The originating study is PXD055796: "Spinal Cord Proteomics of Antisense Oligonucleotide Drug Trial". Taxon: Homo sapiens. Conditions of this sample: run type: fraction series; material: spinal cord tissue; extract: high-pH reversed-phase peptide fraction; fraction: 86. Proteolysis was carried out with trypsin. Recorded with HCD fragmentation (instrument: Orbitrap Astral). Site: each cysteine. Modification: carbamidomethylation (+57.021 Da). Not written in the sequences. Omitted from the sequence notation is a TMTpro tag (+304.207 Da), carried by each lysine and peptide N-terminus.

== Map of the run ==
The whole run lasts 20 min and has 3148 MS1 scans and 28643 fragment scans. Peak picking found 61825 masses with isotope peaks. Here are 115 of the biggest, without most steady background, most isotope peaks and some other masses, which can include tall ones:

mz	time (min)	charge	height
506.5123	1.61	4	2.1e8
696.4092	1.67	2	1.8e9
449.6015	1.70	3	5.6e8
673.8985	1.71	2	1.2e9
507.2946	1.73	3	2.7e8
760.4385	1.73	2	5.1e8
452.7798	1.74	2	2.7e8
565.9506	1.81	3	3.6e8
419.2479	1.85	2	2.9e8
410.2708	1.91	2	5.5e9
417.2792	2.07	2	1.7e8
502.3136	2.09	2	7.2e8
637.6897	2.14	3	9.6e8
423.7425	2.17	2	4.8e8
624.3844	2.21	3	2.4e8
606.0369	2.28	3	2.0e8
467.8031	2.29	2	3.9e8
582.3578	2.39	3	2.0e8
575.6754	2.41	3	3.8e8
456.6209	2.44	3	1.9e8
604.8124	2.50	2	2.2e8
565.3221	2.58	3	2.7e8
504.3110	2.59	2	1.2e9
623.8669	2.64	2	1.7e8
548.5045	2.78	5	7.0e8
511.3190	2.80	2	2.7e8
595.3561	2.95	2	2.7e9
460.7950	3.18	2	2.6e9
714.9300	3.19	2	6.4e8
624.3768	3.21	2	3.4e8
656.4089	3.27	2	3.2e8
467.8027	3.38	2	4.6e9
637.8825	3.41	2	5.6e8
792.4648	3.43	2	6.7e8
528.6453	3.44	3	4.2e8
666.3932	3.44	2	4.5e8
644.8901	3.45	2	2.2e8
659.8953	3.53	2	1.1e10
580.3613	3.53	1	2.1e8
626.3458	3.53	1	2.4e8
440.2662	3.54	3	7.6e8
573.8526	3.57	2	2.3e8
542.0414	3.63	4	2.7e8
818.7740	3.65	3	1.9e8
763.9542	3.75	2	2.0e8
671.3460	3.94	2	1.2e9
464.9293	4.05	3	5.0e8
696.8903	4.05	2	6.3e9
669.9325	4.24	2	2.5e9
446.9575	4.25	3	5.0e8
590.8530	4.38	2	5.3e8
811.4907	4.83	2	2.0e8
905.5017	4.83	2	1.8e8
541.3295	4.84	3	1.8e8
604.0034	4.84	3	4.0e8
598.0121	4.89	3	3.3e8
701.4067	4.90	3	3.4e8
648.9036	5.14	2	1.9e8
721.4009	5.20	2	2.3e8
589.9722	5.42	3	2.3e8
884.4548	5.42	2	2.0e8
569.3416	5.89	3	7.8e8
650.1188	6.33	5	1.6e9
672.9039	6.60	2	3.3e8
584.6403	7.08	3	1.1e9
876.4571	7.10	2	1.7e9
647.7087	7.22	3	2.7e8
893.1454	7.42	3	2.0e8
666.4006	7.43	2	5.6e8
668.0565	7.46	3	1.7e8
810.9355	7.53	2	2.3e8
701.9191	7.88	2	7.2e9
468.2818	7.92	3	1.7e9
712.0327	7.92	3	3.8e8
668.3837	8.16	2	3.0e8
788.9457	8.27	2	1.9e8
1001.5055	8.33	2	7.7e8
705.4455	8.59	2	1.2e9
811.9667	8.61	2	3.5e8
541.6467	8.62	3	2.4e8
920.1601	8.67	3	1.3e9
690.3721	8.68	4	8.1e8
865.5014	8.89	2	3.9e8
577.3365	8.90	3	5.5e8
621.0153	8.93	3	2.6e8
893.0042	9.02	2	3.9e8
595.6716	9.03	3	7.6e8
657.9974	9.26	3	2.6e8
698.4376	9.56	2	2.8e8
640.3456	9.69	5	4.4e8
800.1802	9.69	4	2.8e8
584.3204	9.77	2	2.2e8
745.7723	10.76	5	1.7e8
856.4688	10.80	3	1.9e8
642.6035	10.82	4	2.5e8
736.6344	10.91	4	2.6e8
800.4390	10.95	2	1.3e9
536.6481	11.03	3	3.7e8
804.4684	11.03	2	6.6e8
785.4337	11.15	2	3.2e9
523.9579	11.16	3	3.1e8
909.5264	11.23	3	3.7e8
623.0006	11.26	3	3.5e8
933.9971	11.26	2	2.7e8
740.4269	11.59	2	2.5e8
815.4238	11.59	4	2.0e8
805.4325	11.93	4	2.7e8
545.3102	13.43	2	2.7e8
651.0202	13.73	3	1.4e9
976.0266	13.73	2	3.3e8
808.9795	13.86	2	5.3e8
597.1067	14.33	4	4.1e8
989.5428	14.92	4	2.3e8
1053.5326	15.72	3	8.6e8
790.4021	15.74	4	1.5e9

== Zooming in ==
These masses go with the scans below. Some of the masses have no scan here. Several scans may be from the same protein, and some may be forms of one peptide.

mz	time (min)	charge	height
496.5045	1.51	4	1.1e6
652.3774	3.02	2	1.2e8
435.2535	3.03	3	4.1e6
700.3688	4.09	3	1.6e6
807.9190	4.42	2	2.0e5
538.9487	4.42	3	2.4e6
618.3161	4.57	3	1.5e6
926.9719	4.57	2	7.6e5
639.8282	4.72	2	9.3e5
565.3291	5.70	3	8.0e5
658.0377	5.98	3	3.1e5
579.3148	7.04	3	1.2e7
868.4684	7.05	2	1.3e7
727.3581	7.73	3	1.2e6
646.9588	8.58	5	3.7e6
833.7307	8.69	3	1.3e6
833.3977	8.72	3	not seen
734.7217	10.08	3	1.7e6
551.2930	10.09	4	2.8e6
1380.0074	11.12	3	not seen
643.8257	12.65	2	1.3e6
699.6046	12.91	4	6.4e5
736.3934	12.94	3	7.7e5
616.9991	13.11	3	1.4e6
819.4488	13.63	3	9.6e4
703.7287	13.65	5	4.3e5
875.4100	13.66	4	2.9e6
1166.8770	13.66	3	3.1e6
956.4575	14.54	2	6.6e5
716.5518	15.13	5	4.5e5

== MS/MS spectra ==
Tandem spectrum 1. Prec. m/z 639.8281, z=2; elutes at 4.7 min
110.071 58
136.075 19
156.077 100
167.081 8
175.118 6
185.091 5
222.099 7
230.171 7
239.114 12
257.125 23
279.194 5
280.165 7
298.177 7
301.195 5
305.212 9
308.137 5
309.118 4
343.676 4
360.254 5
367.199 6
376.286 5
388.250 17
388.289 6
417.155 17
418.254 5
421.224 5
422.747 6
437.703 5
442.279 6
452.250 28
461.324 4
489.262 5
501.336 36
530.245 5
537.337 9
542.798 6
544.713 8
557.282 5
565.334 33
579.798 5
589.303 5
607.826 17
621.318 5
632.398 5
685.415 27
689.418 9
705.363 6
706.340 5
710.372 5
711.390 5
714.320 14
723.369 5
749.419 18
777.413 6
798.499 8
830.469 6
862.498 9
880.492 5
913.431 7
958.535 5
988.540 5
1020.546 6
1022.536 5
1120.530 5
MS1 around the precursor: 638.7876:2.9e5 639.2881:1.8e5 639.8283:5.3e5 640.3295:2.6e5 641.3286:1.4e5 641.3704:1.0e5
Putative peptide: M[Oxidation]IPSLCTH
Probability: 99%
Protein: Fibrillin-1 (FBN1, P35555)
What each peak is:
* 110.071 = H immonium
* 156.077 = y_1
* 167.081 = int. PS-H2O
* 185.091 = int. PS
* 239.114 = y_2-H2O
* 257.125 = y_2
* 280.165 = int. IPS-H2O
* 298.177 = int. IPS
* 305.212 = tag ion
* 417.155 = y_3
* 452.250 = b_1
* 501.336 = b_2-CH4SO
* 530.245 = y_4
* 537.337 = a_2
* 565.334 = b_2
* 607.826 = parent-CH4SO 2+
* 714.320 = y_6
* 749.419 = b_4
* 798.499 = b_5-CH4SO
* 862.498 = b_5
* 958.535 = b_6-CH4SO
* 1022.536 = b_6

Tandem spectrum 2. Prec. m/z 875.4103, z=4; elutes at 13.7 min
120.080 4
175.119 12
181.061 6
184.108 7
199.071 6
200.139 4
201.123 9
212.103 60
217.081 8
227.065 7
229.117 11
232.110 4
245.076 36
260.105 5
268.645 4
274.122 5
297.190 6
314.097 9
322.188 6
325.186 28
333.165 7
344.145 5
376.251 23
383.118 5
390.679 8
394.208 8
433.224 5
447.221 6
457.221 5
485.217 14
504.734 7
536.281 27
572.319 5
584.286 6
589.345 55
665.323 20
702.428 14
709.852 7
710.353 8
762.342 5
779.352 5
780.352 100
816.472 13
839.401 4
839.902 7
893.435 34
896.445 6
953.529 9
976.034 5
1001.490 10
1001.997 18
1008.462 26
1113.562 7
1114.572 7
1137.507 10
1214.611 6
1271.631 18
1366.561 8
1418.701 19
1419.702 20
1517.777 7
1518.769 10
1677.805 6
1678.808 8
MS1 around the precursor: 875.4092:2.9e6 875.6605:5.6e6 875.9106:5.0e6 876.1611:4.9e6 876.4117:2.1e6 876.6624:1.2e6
Putative peptide: ACEDIDECSLPNICVFGTCHNLPGLFR
Probability: 99%
Protein: Fibrillin-1 (FBN1, P35555)
What each peak is:
* 120.080 = F immonium
* 175.119 = y_1
* 184.108 = int. PN-CO
* 201.123 = int. SL
* 212.103 = int. PN
* 217.081 = int. ED-CO
* 227.065 = int. ED-H2O
* 229.117 = int. DI
* 232.110 = int. CV-CO
* 245.076 = int. ED
* 260.105 = int. CV
* 274.122 = int. IC
* 322.188 = y_2
* 325.186 = int. LPN
* 344.145 = int. DID
* 376.251 = b_1
* 485.217 = int. PNIC
* 536.281 = b_2
* 572.319 = y_5-NH3
* 584.286 = int. PNICV
* 589.345 = y_5
* 665.323 = b_3
* 702.428 = y_6
* 709.852 = y_12 2+
* 710.353 = y_12 2+ 13C
* 762.342 = b_4-H2O
* 780.352 = b_4
* 816.472 = y_7
* 839.401 = y_14 2+
* 839.902 = y_14 2+ 13C
* 893.435 = b_5
* 953.529 = y_8
* 1001.490 = y_17 2+
* 1001.997 = y_17 2+ 13C
* 1008.462 = b_6
* 1113.562 = y_9
* 1114.572 = y_9 13C
* 1137.507 = b_7
* 1214.611 = y_10
* 1271.631 = y_11
* 1366.561 = b_9-H2O
* 1418.701 = y_12
* 1419.702 = y_12 13C
* 1517.777 = y_13
* 1518.769 = y_13 13C
* 1677.805 = y_14
* 1678.808 = y_14 13C

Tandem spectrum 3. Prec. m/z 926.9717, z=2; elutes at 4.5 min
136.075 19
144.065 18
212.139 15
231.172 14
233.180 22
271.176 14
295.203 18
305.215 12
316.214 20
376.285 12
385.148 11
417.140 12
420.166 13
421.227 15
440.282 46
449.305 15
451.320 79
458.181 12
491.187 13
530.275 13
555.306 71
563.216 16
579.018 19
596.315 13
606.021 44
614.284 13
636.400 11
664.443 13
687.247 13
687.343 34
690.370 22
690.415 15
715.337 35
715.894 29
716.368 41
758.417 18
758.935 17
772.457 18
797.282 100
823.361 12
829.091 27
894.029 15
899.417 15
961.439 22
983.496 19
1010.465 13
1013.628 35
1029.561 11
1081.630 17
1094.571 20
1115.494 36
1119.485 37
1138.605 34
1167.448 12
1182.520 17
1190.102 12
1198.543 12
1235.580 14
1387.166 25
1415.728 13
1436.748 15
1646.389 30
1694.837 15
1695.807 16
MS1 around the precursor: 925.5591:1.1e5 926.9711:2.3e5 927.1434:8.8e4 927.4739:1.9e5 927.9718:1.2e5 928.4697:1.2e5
Putative peptide: YSCPSESTWK
Probability: 99%
Protein: Protein MON2 homolog (MON2, Q7Z3U7)
What each peak is:
* 136.075 = Y immonium
* 305.215 = tag ion
* 440.282 = a_1
* 451.320 = y_1
* 555.306 = b_2
* 687.343 = a_3
* 715.337 = b_3
* 899.417 = b_5
* 1010.465 = b_6-H2O
* 1115.494 = b_7
* 1138.605 = y_7
* 1198.543 = b_8-H2O

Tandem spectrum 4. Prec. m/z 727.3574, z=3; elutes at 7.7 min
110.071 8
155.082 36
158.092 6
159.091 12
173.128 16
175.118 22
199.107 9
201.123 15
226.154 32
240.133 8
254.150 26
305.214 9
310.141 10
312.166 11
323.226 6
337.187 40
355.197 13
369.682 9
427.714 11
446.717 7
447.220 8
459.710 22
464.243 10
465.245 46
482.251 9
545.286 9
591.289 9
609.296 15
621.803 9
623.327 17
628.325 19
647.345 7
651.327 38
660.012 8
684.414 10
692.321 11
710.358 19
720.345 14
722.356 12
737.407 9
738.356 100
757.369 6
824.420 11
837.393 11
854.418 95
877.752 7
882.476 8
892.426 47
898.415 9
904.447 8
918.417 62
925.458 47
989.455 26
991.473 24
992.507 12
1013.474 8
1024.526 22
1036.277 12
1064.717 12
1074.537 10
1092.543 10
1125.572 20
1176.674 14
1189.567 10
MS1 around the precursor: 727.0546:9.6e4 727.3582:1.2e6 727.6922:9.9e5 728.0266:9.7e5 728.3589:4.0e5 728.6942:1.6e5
Putative peptide: CWSPGVTVAPEM[Oxidation]CPIR
Probability: 99%
Protein: Fibrillin-1 (FBN1, P35555)
What each peak is:
* 155.082 = int. PG
* 158.092 = y_1-NH3
* 159.091 = W immonium
* 173.128 = int. VT-CO
* 175.118 = y_1
* 201.123 = int. VT
* 254.150 = int. PGV
* 305.214 = tag ion
* 355.197 = int. PGVT
* 427.714 = y_7-CH4SO 2+
* 459.710 = y_7 2+
* 465.245 = b_1
* 545.286 = y_4
* 623.327 = a_2
* 628.325 = y_5-CH4SO
* 651.327 = b_2
* 692.321 = y_5
* 710.358 = a_3
* 720.345 = b_3-H2O
* 738.356 = b_3
* 757.369 = y_6-CH4SO
* 854.418 = y_7-CH4SO
* 892.426 = b_5
* 918.417 = y_7
* 925.458 = y_8-CH4SO
* 989.455 = y_8
* 1024.526 = y_9-CH4SO
* 1074.537 = b_7-H2O
* 1092.543 = b_7
* 1125.572 = y_10-CH4SO
* 1189.567 = y_10

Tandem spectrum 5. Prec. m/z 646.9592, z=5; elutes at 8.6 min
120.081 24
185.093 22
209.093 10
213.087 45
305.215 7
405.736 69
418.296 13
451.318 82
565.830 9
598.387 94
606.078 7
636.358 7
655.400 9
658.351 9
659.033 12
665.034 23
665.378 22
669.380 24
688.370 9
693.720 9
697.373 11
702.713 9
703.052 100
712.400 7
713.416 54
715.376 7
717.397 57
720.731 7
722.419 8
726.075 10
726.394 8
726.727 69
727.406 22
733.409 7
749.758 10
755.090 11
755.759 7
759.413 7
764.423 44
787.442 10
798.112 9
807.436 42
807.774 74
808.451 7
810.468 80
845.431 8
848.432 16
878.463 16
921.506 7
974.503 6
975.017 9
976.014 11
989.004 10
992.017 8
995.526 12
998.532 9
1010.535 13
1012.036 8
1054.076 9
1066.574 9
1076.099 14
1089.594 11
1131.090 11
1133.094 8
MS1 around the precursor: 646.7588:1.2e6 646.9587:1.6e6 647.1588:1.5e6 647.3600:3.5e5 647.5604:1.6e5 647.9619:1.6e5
Putative peptide: IAEDDGKPRPAFSNALEPDFK via the M+1 peak
Probability: 99%
Protein: Dystroglycan 1 (DAG1, Q14118)
What each peak is:
* 120.081 = F immonium
* 185.093 = int. PD-CO
* 213.087 = int. PD
* 305.215 = tag ion
* 405.736 = y_4 2+
* 418.296 = b_1
* 451.318 = y_1
* 598.387 = y_2
* 665.034 = b_13 3+
* 669.380 = b_7 2+
* 703.052 = b_14 3+
* 713.416 = y_3
* 726.727 = b_15 3+
* 733.409 = b_4
* 764.423 = b_16 3+
* 787.442 = b_9-NH3 2+
* 807.436 = b_17 3+
* 807.774 = b_17 3+ 13C
* 810.468 = y_4
* 848.432 = b_5
* 921.506 = y_5-H2O
* 1054.076 = b_14 2+
* 1089.594 = b_15 2+

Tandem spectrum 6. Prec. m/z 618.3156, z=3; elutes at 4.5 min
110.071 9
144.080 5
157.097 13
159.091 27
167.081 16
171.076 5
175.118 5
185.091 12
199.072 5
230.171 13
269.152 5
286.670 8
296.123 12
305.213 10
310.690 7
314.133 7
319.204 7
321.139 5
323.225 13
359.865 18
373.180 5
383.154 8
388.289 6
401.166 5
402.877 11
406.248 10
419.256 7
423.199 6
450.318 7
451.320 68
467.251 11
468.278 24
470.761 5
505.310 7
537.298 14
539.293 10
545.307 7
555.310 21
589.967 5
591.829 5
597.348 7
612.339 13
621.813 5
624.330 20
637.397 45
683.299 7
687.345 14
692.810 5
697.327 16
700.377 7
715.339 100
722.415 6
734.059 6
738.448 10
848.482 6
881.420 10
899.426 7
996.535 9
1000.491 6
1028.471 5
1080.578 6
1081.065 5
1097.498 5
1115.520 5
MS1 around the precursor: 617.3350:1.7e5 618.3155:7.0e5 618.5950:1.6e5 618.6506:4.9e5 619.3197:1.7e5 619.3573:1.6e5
The same neutral mass as scan 3, in a different charge state and at about the same time. The peaks in common include scan 3's b_2, b_3, b_5 and y_1.
Putative peptide: YSCPSESTWK
Probability: 99%
Protein: Protein MON2 homolog (MON2, Q7Z3U7)
What each peak is:
* 157.097 = int. PS-CO
* 159.091 = W immonium
* 167.081 = int. PS-H2O
* 185.091 = int. PS
* 296.123 = int. PSE-H2O
* 305.213 = tag ion
* 310.690 = y_2-NH3 2+
* 314.133 = int. PSE
* 319.204 = y_2 2+
* 401.166 = int. PSES
* 451.320 = y_1
* 468.278 = b_1
* 537.298 = b_2-H2O
* 555.310 = b_2
* 637.397 = y_2
* 687.345 = a_3
* 697.327 = b_3-H2O
* 715.339 = b_3
* 738.448 = y_3
* 881.420 = b_5-H2O
* 899.426 = b_5
* 1028.471 = b_6
* 1097.498 = b_7-H2O

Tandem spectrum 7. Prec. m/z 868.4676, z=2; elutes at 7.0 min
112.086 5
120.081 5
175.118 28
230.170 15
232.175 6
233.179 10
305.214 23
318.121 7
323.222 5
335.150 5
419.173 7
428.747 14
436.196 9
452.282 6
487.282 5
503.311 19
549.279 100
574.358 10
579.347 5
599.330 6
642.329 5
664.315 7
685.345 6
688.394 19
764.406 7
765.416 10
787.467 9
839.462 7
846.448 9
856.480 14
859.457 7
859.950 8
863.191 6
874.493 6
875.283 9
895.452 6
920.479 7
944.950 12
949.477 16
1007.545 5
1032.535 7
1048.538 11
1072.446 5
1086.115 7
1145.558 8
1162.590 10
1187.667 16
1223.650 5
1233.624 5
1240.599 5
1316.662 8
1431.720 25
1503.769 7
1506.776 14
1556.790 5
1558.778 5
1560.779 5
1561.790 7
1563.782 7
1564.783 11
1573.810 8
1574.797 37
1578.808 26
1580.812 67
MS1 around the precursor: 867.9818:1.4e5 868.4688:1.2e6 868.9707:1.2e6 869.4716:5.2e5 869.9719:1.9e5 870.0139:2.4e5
Putative peptide: PTANVSVVDLTCR
Probability: 99%
Protein: Glyceraldehyde-3-phosphate dehydrogenase (GAPDH, P04406)
What each peak is:
* 112.086 = R-NH3 immonium
* 175.118 = y_1
* 305.214 = tag ion
* 318.121 = y_2-NH3
* 335.150 = y_2
* 419.173 = y_3-NH3
* 436.196 = y_3
* 503.311 = b_2
* 549.279 = y_4
* 574.358 = b_3
* 664.315 = y_5
* 688.394 = b_4
* 787.467 = b_5
* 856.480 = b_6-H2O
* 859.457 = parent-H2O 2+
* 859.950 = parent-NH3 2+
* 874.493 = b_6
* 949.477 = y_8
* 1048.538 = y_9
* 1145.558 = y_10-NH3
* 1162.590 = y_10
* 1187.667 = b_9
* 1233.624 = y_11
* 1316.662 = y_12-H2O

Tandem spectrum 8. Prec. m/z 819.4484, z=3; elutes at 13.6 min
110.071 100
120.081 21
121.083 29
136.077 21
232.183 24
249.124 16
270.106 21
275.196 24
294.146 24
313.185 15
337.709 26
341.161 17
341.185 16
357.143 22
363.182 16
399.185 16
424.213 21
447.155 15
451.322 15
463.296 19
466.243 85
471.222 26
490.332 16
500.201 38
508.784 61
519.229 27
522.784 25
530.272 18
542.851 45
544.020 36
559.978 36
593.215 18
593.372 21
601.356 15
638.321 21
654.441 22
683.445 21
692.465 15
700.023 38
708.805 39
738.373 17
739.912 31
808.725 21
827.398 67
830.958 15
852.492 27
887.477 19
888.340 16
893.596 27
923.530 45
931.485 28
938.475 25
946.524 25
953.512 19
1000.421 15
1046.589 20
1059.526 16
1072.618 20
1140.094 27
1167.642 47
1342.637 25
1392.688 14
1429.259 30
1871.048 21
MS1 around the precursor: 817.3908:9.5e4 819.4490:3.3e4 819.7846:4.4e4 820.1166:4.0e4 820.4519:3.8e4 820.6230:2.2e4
Putative peptide: ISSHSDLLALHQALELEYL
Probability: 60%
Protein: Protein phosphatase EYA4 (EYA4, O95677), if the peptide is right
What each peak is:
* 110.071 = H immonium
* 136.077 = Y immonium
* 313.185 = int. QAL
* 424.213 = y_3
* 466.243 = b_6 2+
* 522.784 = b_7 2+
* 739.912 = b_11 2+
* 830.958 = b_13-NH3 2+
* 887.477 = b_14-NH3 2+
* 931.485 = b_6

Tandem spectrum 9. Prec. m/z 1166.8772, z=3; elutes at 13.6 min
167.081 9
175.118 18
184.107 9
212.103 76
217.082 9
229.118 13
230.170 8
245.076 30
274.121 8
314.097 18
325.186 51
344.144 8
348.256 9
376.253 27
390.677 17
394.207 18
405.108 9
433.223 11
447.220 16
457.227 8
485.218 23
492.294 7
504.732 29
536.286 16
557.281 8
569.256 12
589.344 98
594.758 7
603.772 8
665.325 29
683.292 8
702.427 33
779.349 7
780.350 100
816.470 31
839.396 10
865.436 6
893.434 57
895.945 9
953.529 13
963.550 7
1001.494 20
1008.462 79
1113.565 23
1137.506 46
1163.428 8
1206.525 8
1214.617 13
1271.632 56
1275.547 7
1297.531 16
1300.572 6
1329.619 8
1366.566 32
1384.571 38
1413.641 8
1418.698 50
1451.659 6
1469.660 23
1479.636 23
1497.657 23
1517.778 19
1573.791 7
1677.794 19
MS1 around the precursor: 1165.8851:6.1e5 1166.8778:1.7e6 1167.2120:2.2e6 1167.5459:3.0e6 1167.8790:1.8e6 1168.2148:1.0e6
Same neutral mass as scan 2, at another charge and at about the same time. Recurring here: scan 2's y_9, y_10, y_11, y_12, y_13, y_14, y_14 2+ and y_17 2+.
Putative peptide: ACEDIDECSLPNICVFGTCHNLPGLFR
Probability: 99%
Protein: Fibrillin-1 (FBN1, P35555)
What each peak is:
* 175.118 = y_1
* 184.107 = int. PN-CO
* 212.103 = int. PN
* 217.082 = int. ED-CO
* 229.118 = int. DI
* 245.076 = int. ED
* 274.121 = int. IC
* 325.186 = int. LPN
* 344.144 = int. DID
* 348.256 = a_1
* 376.253 = b_1
* 405.108 = int. CED
* 485.218 = int. PNIC
* 492.294 = y_4
* 536.286 = b_2
* 557.281 = y_9 2+
* 589.344 = y_5
* 665.325 = b_3
* 702.427 = y_6
* 780.350 = b_4
* 816.470 = y_7
* 839.396 = y_14 2+
* 865.436 = a_5
* 893.434 = b_5
* 895.945 = y_15 2+
* 953.529 = y_8
* 1001.494 = y_17 2+
* 1008.462 = b_6
* 1113.565 = y_9
* 1137.506 = b_7
* 1214.617 = y_10
* 1271.632 = y_11
* 1297.531 = b_8
* 1366.566 = b_9-H2O
* 1384.571 = b_9
* 1418.698 = y_12
* 1469.660 = a_10
* 1479.636 = b_10-H2O
* 1497.657 = b_10
* 1517.778 = y_13
* 1677.794 = y_14

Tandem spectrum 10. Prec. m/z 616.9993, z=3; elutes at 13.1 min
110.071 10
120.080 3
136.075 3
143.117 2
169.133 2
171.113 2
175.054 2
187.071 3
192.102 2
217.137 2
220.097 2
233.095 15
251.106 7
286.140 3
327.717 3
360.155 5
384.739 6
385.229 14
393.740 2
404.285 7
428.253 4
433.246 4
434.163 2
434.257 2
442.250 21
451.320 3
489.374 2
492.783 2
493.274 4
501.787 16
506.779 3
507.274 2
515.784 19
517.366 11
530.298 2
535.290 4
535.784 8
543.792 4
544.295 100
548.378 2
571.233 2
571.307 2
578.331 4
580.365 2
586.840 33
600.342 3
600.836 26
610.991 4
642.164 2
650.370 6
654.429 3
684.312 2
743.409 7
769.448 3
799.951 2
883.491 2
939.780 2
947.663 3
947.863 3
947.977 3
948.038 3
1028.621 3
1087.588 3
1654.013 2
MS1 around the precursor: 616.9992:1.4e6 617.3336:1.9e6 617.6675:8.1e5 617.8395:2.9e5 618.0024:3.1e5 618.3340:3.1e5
Putative peptide: VIHDNFGIVEGLMT
Probability: 99%
Protein: Glyceraldehyde-3-phosphate dehydrogenase (GAPDH, P04406)
What each peak is:
* 110.071 = H immonium
* 120.080 = F immonium
* 143.117 = int. GI-CO
* 171.113 = int. GI
* 187.071 = int. EG
* 233.095 = y_2-H2O
* 251.106 = y_2
* 286.140 = int. VEG
* 327.717 = b_3 2+
* 385.229 = b_4 2+
* 404.285 = b_1
* 433.246 = b_5-H2O 2+
* 434.163 = int. DNFG
* 442.250 = b_5 2+
* 489.374 = a_2
* 506.779 = b_6-H2O 2+
* 507.274 = b_6-NH3 2+
* 515.784 = b_6 2+
* 517.366 = b_2
* 535.290 = b_7-H2O 2+
* 535.784 = b_7-NH3 2+
* 544.295 = b_7 2+
* 600.836 = b_8 2+
* 610.991 = parent-H2O 3+
* 650.370 = b_9 2+
* 654.429 = b_3
* 743.409 = b_11 2+
* 769.448 = b_4
* 799.951 = b_12 2+
* 883.491 = b_5
* 1087.588 = b_7

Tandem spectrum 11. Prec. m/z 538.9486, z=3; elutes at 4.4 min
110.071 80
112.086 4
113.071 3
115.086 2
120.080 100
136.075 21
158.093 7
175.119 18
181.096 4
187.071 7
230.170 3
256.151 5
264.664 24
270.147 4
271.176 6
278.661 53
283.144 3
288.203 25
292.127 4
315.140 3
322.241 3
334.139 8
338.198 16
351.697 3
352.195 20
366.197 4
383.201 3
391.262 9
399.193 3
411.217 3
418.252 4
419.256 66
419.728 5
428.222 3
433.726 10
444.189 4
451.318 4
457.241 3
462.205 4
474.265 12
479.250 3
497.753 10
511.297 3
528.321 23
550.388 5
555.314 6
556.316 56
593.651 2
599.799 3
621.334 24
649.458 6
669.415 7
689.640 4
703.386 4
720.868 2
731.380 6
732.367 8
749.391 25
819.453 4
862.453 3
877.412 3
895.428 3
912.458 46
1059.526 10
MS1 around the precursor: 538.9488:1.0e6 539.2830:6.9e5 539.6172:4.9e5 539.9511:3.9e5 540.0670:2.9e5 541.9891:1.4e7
Putative peptide: NHFYQFGEIR
Probability: 99%
Protein: Pre-mRNA-splicing factor RBM22 (RBM22, Q9NW64)
What each peak is:
* 110.071 = H immonium
* 112.086 = R-NH3 immonium
* 120.080 = F immonium
* 136.075 = Y immonium
* 158.093 = y_1-NH3
* 175.119 = y_1
* 187.071 = int. GE
* 270.147 = b_2-NH3 2+
* 271.176 = y_2-NH3
* 278.661 = b_2 2+
* 288.203 = y_2
* 292.127 = int. YQ
* 334.139 = int. FGE
* 352.195 = b_3 2+
* 366.197 = y_6-H2O 2+
* 391.262 = a_1
* 419.256 = b_1
* 433.726 = b_4 2+
* 457.241 = y_4-NH3
* 474.265 = y_4
* 497.753 = b_5 2+
* 528.321 = a_2
* 556.316 = b_2
* 599.799 = b_7 2+
* 621.334 = y_5
* 703.386 = b_3
* 720.868 = b_9 2+
* 731.380 = y_6-H2O
* 732.367 = y_6-NH3
* 749.391 = y_6
* 895.428 = y_7-NH3
* 912.458 = y_7
* 1059.526 = y_8

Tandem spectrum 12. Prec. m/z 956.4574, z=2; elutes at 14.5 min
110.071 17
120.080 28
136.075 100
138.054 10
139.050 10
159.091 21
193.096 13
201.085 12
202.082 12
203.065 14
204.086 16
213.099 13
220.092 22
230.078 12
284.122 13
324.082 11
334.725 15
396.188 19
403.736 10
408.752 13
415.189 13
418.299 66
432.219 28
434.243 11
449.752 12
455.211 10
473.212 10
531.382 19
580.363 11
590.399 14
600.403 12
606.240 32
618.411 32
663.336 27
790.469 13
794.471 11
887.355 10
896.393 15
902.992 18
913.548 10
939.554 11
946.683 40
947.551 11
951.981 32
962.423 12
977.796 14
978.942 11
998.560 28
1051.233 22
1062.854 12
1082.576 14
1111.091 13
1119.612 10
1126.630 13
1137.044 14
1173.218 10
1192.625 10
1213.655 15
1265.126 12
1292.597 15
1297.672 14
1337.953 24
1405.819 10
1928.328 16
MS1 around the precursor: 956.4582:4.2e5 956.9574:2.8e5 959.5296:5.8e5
Putative peptide: LISWYDNEFGYSN
Probability: 70%
Protein: Glyceraldehyde-3-phosphate dehydrogenase (GAPDH, P04406), if the peptide is right
What each peak is:
* 120.080 = F immonium
* 136.075 = Y immonium
* 159.091 = W immonium
* 202.082 = y_2-H2O
* 203.065 = y_2-NH3
* 220.092 = y_2
* 418.299 = b_1
* 531.382 = b_2
* 600.403 = b_3-H2O
* 618.411 = b_3
* 1082.576 = b_6

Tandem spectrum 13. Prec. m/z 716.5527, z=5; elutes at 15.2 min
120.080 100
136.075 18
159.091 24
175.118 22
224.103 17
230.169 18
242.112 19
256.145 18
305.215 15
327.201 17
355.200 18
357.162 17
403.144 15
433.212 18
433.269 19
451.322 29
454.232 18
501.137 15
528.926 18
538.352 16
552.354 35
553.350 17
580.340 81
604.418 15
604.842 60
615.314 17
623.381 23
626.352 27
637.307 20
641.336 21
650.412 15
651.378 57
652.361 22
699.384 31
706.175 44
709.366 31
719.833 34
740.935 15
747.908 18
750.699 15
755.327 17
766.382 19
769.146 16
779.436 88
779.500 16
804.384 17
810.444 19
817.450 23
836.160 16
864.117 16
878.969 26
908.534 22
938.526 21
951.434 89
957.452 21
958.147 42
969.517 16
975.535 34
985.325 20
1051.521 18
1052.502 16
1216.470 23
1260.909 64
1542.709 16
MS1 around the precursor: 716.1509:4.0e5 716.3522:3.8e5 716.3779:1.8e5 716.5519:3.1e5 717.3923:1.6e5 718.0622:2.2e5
Putative peptide: AGFAQPSGLSLASEDPWSCLFVADSESSTVR via the M+3 peak
Probability: 60%
Protein: NHL repeat-containing protein 2 (NHLRC2, Q8NBF2), if the peptide is right
What each peak is:
* 120.080 = F immonium
* 159.091 = W immonium
* 175.118 = y_1
* 224.103 = int. PSG-H2O
* 242.112 = int. PSG
* 305.215 = tag ion
* 403.144 = int. ASED
* 433.269 = b_2
* 580.340 = b_3
* 623.381 = a_4
* 651.378 = b_4
* 779.436 = b_5
* 951.434 = y_9

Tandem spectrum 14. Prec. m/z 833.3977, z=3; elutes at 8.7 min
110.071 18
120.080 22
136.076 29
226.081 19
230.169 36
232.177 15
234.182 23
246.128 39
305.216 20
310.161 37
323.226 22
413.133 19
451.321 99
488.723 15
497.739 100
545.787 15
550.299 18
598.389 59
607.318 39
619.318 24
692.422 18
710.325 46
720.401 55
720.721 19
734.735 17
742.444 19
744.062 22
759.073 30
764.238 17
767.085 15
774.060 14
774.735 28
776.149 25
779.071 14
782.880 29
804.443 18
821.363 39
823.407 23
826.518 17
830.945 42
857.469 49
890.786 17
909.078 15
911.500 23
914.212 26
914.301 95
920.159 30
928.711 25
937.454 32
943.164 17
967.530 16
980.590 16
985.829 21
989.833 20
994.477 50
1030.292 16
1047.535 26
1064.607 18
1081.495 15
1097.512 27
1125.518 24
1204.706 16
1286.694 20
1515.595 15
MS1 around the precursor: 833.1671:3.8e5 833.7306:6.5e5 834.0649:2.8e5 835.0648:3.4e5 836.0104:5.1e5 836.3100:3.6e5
Putative peptide: NMCLNGMCINEDGSFK
Probability: 99%
Protein: Fibrillin-1 (FBN1, P35555) (or a close relative)
What each peak is:
* 120.080 = F immonium
* 305.216 = tag ion
* 451.321 = y_1
* 550.299 = b_2
* 598.389 = y_2
* 607.318 = y_8 2+
* 710.325 = b_3
* 742.444 = y_4
* 823.407 = b_4
* 857.469 = y_5
* 937.454 = b_5
* 994.477 = b_6
* 1125.518 = b_7

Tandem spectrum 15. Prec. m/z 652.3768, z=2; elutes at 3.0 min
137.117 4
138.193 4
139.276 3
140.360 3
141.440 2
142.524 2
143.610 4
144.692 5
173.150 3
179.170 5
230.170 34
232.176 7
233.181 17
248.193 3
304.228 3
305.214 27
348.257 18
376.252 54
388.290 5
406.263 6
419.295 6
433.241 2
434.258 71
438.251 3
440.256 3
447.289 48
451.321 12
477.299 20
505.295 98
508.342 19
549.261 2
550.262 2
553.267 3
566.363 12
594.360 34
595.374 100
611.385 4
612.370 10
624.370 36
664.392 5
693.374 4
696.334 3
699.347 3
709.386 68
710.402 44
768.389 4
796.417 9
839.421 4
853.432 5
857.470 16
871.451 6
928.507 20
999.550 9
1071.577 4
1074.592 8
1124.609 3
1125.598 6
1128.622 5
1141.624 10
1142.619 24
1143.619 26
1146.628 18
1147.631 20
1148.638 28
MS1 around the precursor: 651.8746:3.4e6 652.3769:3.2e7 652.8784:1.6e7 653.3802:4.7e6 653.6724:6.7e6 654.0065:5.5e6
Putative peptide: AAFN[Deamidated]SGK
Probability: 99%
Protein: Glyceraldehyde-3-phosphate dehydrogenase (GAPDH, P04406)
What each peak is:
* 305.214 = tag ion
* 348.257 = a_1
* 376.252 = b_1
* 419.295 = a_2
* 447.289 = b_2
* 451.321 = y_1
* 508.342 = y_2
* 566.363 = a_3
* 594.360 = b_3
* 595.374 = y_3
* 693.374 = y_4-NH3
* 709.386 = b_4
* 710.402 = y_4
* 796.417 = b_5
* 853.432 = b_6
* 857.470 = y_5
* 928.507 = y_6

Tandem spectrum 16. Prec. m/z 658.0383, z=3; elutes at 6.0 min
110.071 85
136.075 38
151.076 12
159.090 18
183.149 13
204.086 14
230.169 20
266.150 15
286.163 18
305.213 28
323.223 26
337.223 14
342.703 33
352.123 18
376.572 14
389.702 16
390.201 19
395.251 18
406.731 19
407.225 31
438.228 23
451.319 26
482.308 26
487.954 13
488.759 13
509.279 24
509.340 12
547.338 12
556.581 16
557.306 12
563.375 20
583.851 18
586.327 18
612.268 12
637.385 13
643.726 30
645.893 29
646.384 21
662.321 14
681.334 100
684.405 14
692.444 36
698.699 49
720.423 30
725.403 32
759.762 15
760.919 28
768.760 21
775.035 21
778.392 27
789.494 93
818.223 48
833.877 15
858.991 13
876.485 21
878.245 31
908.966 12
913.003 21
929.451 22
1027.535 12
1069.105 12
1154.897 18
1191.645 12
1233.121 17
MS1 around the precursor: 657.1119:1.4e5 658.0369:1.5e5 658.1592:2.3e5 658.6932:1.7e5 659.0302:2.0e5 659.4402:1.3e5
Putative peptide: SSSDPPAVHPPLPPLR via the M+1 peak
Probability: 55%
Protein: Arf-GAP with SH3 domain, ANK repeat and PH domain-containing protein 2 (ASAP2, O43150), if the peptide is right
What each peak is:
* 110.071 = H immonium
* 266.150 = int. PPA
* 305.213 = tag ion
* 395.251 = y_7 2+
* 482.308 = y_4
* 645.893 = y_12 2+
* 681.334 = b_4
* 692.444 = y_6
* 778.392 = b_5
* 789.494 = y_7
* 1027.535 = b_8-H2O

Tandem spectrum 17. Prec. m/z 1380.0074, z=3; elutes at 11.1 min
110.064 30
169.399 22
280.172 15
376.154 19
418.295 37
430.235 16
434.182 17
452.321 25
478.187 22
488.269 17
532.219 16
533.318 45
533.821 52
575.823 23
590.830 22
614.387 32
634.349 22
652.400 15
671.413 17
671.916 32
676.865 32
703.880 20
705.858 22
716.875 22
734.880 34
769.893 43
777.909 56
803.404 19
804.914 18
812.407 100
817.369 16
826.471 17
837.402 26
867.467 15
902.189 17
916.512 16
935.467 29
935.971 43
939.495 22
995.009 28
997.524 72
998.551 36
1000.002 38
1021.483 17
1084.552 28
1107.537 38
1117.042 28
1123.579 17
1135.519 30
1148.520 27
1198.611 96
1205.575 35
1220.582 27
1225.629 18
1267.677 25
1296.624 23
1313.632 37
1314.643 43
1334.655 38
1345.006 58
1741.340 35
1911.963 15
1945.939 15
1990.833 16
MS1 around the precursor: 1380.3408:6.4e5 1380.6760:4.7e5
Putative peptide: unknown

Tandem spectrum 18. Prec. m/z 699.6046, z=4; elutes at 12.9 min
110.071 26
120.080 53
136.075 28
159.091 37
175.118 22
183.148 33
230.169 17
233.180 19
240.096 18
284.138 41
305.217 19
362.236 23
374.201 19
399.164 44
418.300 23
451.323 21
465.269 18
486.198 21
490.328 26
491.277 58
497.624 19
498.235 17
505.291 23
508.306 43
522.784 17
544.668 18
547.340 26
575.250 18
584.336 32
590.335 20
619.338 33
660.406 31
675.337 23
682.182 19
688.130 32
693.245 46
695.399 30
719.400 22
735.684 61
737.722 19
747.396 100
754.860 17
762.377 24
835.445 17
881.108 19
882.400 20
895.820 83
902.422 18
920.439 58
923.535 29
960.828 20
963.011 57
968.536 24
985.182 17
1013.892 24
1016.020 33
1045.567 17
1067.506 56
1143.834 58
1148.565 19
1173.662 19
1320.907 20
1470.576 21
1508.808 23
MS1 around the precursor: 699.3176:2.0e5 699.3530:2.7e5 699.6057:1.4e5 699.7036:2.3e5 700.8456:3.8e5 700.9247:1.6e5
Putative peptide: GEQQPISSPWDVVFGTSGSEVQR via the M+1 peak
Probability: 90%
Protein: NHL repeat-containing protein 2 (NHLRC2, Q8NBF2)
What each peak is:
* 120.080 = F immonium
* 159.091 = W immonium
* 175.118 = y_1
* 362.236 = b_1
* 399.164 = int. PWD
* 486.198 = int. SPWD
* 491.277 = b_2
* 498.235 = int. PWDV
* 619.338 = b_3
* 675.337 = y_6
* 719.400 = a_4
* 747.396 = b_4
* 762.377 = y_7
* 902.422 = y_9-H2O
* 920.439 = y_9
* 1067.506 = y_10
* 1148.565 = y_11-H2O

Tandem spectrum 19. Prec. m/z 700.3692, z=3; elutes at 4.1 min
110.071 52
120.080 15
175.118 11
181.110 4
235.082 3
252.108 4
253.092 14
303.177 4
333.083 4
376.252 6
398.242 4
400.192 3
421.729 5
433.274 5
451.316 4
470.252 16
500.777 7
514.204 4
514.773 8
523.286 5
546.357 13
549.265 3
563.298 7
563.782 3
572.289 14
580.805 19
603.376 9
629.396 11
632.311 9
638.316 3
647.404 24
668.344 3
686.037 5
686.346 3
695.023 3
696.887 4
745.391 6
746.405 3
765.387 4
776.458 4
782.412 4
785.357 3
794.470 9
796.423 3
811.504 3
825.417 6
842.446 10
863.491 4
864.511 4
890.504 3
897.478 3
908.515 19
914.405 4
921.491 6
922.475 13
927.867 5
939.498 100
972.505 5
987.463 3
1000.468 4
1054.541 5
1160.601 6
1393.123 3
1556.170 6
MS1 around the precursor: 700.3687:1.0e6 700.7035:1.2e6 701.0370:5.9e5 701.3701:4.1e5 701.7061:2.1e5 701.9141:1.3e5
Putative peptide: AGLTFNHDPPLSQNQR
Probability: 99%
Protein: Protein MON2 homolog (MON2, Q7Z3U7)
What each peak is:
* 110.071 = H immonium
* 120.080 = F immonium
* 175.118 = y_1
* 252.108 = int. NH
* 253.092 = int. HD
* 303.177 = y_2
* 376.252 = b_1
* 400.192 = y_3-NH3
* 421.729 = y_7 2+
* 433.274 = b_2
* 470.252 = y_8 2+
* 514.204 = int. FNHD
* 514.773 = b_7-NH3 2+
* 523.286 = b_7 2+
* 546.357 = b_3
* 572.289 = b_8-NH3 2+
* 580.805 = b_8 2+
* 629.396 = b_4-H2O
* 632.311 = y_5
* 647.404 = b_4
* 745.391 = y_6
* 776.458 = b_5-H2O
* 794.470 = b_5
* 825.417 = y_7-NH3
* 842.446 = y_7
* 890.504 = b_6-H2O
* 908.515 = b_6
* 921.491 = y_8-H2O
* 922.475 = y_8-NH3
* 939.498 = y_8
* 1160.601 = b_8

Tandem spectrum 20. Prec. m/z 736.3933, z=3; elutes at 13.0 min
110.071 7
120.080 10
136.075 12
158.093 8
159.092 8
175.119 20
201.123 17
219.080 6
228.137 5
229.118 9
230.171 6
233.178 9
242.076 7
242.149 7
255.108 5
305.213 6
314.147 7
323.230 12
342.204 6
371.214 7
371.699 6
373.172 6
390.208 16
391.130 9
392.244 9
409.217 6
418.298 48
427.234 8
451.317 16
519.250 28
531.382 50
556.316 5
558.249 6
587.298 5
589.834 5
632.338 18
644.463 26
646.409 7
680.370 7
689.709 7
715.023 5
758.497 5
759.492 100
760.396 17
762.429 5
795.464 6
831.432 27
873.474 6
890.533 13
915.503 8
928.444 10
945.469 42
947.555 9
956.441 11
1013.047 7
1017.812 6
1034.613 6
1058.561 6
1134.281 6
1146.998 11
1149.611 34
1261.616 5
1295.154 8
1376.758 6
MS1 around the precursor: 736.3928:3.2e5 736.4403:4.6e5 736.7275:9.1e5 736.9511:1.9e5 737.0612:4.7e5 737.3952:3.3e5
Putative peptide: LLLDMGSDINAQIETNR
Probability: 99%
Protein: Ankyrin repeat and KH domain-containing protein 1 (ANKHD1, Q8IWZ3) (or a close relative)
What each peak is:
* 158.093 = y_1-NH3
* 175.119 = y_1
* 201.123 = int. LD-CO
* 229.118 = int. LD
* 242.149 = int. QI
* 305.213 = tag ion
* 314.147 = int. NAQ
* 342.204 = int. LLD
* 371.699 = y_6-H2O 2+
* 373.172 = int. GSDI
* 390.208 = y_3
* 391.130 = int. DMGS
* 418.298 = b_1
* 519.250 = y_4
* 531.382 = b_2
* 587.298 = y_10 2+
* 632.338 = y_5
* 644.463 = b_3
* 759.492 = b_4
* 760.396 = y_6
* 831.432 = y_7
* 890.533 = b_5
* 928.444 = y_8-NH3
* 945.469 = y_8
* 947.555 = b_6
* 1058.561 = y_9
* 1149.611 = b_8
* 1376.758 = b_10

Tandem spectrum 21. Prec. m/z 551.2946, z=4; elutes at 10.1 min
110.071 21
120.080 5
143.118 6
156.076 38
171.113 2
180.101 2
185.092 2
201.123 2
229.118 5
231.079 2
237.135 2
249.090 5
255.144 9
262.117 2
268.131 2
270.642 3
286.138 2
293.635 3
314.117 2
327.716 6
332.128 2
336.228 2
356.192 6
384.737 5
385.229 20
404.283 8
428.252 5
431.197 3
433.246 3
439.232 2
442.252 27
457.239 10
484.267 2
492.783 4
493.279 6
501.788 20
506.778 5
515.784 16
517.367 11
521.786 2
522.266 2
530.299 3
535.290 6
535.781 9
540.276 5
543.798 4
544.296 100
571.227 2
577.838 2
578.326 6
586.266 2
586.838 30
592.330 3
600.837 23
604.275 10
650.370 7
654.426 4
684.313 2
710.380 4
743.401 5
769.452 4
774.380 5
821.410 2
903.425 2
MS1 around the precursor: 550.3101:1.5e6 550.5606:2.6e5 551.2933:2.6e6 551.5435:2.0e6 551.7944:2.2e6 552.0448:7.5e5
Against scan 10, this peptide measures about 353.17 Da heavier. The peaks in common include that scan's b_4, b_4 2+, b_5 2+, b_6 2+, b_7 2+, b_8 2+, b_9 2+ and b_11 2+. Shifted by that mass: scan 10's y_2 to 604.275 (y_5 here).
Putative peptide: VIHDNFGIVEGLM[Oxidation]TTVH
Probability: 99%
Protein: Glyceraldehyde-3-phosphate dehydrogenase (GAPDH, P04406)
What each peak is:
* 110.071 = H immonium
* 120.080 = F immonium
* 143.118 = int. GI-CO
* 156.076 = y_1
* 171.113 = int. GI
* 201.123 = int. TV
* 229.118 = int. VE
* 231.079 = int. M[Oxidation]T-H2O
* 237.135 = y_2-H2O
* 249.090 = int. M[Oxidation]T
* 255.144 = y_2
* 262.117 = int. NF
* 268.131 = int. VEG-H2O
* 286.138 = int. VEG
* 293.635 = y_5-H2O 2+
* 327.716 = b_3 2+
* 356.192 = y_3
* 385.229 = b_4 2+
* 404.283 = b_1
* 433.246 = b_5-H2O 2+
* 439.232 = y_4-H2O
* 442.252 = b_5 2+
* 457.239 = y_4
* 506.778 = b_6-H2O 2+
* 515.784 = b_6 2+
* 517.367 = b_2
* 535.290 = b_7-H2O 2+
* 535.781 = b_7-NH3 2+
* 540.276 = y_5-CH4SO
* 544.296 = b_7 2+
* 586.266 = y_5-H2O
* 592.330 = b_8-NH3 2+
* 600.837 = b_8 2+
* 604.275 = y_5
* 650.370 = b_9 2+
* 654.426 = b_3
* 710.380 = y_7-CH4SO
* 743.401 = b_11 2+
* 769.452 = b_4
* 774.380 = y_7
* 903.425 = y_8

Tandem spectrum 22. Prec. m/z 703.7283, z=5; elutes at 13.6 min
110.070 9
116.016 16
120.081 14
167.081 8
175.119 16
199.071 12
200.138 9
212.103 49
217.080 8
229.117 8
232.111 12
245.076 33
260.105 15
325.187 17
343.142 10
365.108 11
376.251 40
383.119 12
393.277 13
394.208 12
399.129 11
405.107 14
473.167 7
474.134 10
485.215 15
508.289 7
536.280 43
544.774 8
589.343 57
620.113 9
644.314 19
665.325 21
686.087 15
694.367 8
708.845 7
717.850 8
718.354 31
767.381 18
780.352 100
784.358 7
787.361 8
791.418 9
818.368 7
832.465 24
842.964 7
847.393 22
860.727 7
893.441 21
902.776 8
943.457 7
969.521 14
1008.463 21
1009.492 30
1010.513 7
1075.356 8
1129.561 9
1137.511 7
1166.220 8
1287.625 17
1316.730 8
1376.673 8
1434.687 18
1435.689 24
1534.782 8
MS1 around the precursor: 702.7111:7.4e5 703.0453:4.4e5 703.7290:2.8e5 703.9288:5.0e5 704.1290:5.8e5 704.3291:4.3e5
Relative to scan 2, the neutral mass is about 15.99 Da heavier. The peaks in common include that scan's b_1, b_2, b_3, b_4, b_5, b_6, b_7 and y_1. Moved by the same mass: scan 2's y_7 to 832.465, y_8 to 969.521, y_9 to 1129.561, y_11 to 1287.625, y_12 to 1434.687.
Putative peptide: ACEDIDECSLPNICVFGTCHNLP[Oxidation]GLFR
Probability: 65%
Protein: Fibrillin-1 (FBN1, P35555), if the peptide is right
What each peak is:
* 110.070 = H immonium
* 120.081 = F immonium
* 175.119 = y_1
* 212.103 = int. PN
* 217.080 = int. ED-CO
* 229.117 = int. DI
* 232.111 = int. CV-CO
* 245.076 = int. ED
* 260.105 = int. CV
* 325.187 = int. LPN
* 376.251 = b_1
* 405.107 = int. CED
* 485.215 = int. PNIC
* 508.289 = a_2
* 536.280 = b_2
* 644.314 = y_11 2+
* 665.325 = b_3
* 708.845 = y_12-H2O 2+
* 717.850 = y_12 2+
* 767.381 = y_13 2+
* 780.352 = b_4
* 832.465 = y_7
* 847.393 = y_14 2+
* 893.441 = b_5
* 969.521 = y_8
* 1008.463 = b_6
* 1009.492 = y_17 2+
* 1129.561 = y_9
* 1137.511 = b_7
* 1287.625 = y_11
* 1434.687 = y_12
* 1435.689 = y_12 13C

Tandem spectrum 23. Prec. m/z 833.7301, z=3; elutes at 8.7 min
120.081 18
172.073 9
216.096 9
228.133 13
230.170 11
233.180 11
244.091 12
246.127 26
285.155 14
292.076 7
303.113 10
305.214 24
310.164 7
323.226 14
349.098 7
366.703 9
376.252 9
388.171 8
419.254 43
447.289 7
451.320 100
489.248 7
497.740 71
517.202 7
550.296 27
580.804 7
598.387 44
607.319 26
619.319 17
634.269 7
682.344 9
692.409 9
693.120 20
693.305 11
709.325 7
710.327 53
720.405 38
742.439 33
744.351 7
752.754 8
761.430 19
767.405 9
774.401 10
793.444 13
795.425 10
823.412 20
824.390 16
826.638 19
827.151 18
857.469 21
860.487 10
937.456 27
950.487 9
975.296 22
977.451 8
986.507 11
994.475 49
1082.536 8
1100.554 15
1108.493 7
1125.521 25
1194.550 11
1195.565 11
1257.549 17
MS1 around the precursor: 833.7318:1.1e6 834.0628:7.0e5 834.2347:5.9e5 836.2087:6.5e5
Putative peptide: NMCLNGMCINEDGSFK via the M+1 peak
Probability: 99%
Protein: Fibrillin-1 (FBN1, P35555) (or a close relative)
What each peak is:
* 120.081 = F immonium
* 172.073 = int. NG
* 216.096 = int. NE-CO
* 228.133 = int. LN
* 244.091 = int. NE
* 285.155 = int. LNG
* 292.076 = int. MC
* 303.113 = int. NGM
* 305.214 = tag ion
* 349.098 = int. GMC
* 419.254 = b_1
* 451.320 = y_1
* 550.296 = b_2
* 598.387 = y_2
* 607.319 = y_8 2+
* 693.305 = b_3-NH3
* 710.327 = b_3
* 742.439 = y_4
* 744.351 = y_10-NH3 2+
* 823.412 = b_4
* 857.469 = y_5
* 937.456 = b_5
* 977.451 = b_6-NH3
* 986.507 = y_6
* 994.475 = b_6
* 1082.536 = y_7-H2O
* 1100.554 = y_7
* 1108.493 = b_7-NH3
* 1125.521 = b_7

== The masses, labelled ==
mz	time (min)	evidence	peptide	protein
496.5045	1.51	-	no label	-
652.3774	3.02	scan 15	AAFN[Deamidated]SGK	GAPDH
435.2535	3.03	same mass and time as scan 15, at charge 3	AAFN[Deamidated]SGK	GAPDH
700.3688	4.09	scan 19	AGLTFNHDPPLSQNQR	MON2
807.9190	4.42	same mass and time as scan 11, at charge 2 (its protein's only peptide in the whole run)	NHFYQFGEIR	RBM22 (rests on one peptide)
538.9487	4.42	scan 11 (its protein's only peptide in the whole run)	NHFYQFGEIR	RBM22 (rests on one peptide)
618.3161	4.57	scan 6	YSCPSESTWK	MON2
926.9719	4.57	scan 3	YSCPSESTWK	MON2
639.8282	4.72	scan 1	M[Oxidation]IPSLCTH	FBN1
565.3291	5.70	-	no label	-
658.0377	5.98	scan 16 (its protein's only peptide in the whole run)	SSSDPPAVHPPLPPLR via the M+1 peak (uncertain)	ASAP2, if the peptide is right (rests on one peptide)
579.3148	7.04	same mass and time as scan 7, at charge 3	PTANVSVVDLTCR	GAPDH
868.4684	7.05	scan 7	PTANVSVVDLTCR	GAPDH
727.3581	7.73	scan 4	CWSPGVTVAPEM[Oxidation]CPIR	FBN1
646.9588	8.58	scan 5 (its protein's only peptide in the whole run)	IAEDDGKPRPAFSNALEPDFK via the M+1 peak	DAG1 (rests on one peptide)
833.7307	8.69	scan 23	NMCLNGMCINEDGSFK via the M+1 peak	FBN1 (or a close relative)
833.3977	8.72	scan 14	NMCLNGMCINEDGSFK	FBN1 (or a close relative)
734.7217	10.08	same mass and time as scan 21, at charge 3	VIHDNFGIVEGLM[Oxidation]TTVH	GAPDH
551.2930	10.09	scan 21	VIHDNFGIVEGLM[Oxidation]TTVH	GAPDH
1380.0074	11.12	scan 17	no label	-
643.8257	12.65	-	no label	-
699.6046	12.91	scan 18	GEQQPISSPWDVVFGTSGSEVQR via the M+1 peak	NHLRC2
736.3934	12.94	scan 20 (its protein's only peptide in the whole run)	LLLDMGSDINAQIETNR	ANKHD1 (or a close relative) (rests on one peptide)
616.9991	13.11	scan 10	VIHDNFGIVEGLMT	GAPDH
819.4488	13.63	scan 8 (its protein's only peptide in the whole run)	ISSHSDLLALHQALELEYL (uncertain)	EYA4, if the peptide is right (rests on one peptide)
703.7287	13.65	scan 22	ACEDIDECSLPNICVFGTCHNLP[Oxidation]GLFR (uncertain)	FBN1, if the peptide is right
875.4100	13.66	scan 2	ACEDIDECSLPNICVFGTCHNLPGLFR	FBN1
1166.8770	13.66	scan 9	ACEDIDECSLPNICVFGTCHNLPGLFR	FBN1
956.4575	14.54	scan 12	LISWYDNEFGYSN (uncertain)	GAPDH, if the peptide is right
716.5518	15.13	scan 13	AGFAQPSGLSLASEDPWSCLFVADSESSTVR via the M+3 peak (uncertain)	NHLRC2, if the peptide is right

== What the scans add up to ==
- Scans 1, 2, 4, 9, 14 and 23: 4 peptides of Fibrillin-1 (FBN1, P35555). These scans cover residues 365-380, 580-595, 1034-1041 and 1443-1469 of its 2871 residues. 1 of the peptides could also come from a close relative. Scan 22 may belong here too.
- Scans 3, 6 and 19: 2 peptides of Protein MON2 homolog (MON2, Q7Z3U7). These scans cover residues 845-860 and 1451-1460 of its 1717 residues.
- Scans 7, 10, 15 and 21: 4 peptides of Glyceraldehyde-3-phosphate dehydrogenase (GAPDH, P04406). These scans cover residues 21-27, 163-179 and 236-248 of its 335 residues. Scan 12 may belong here too.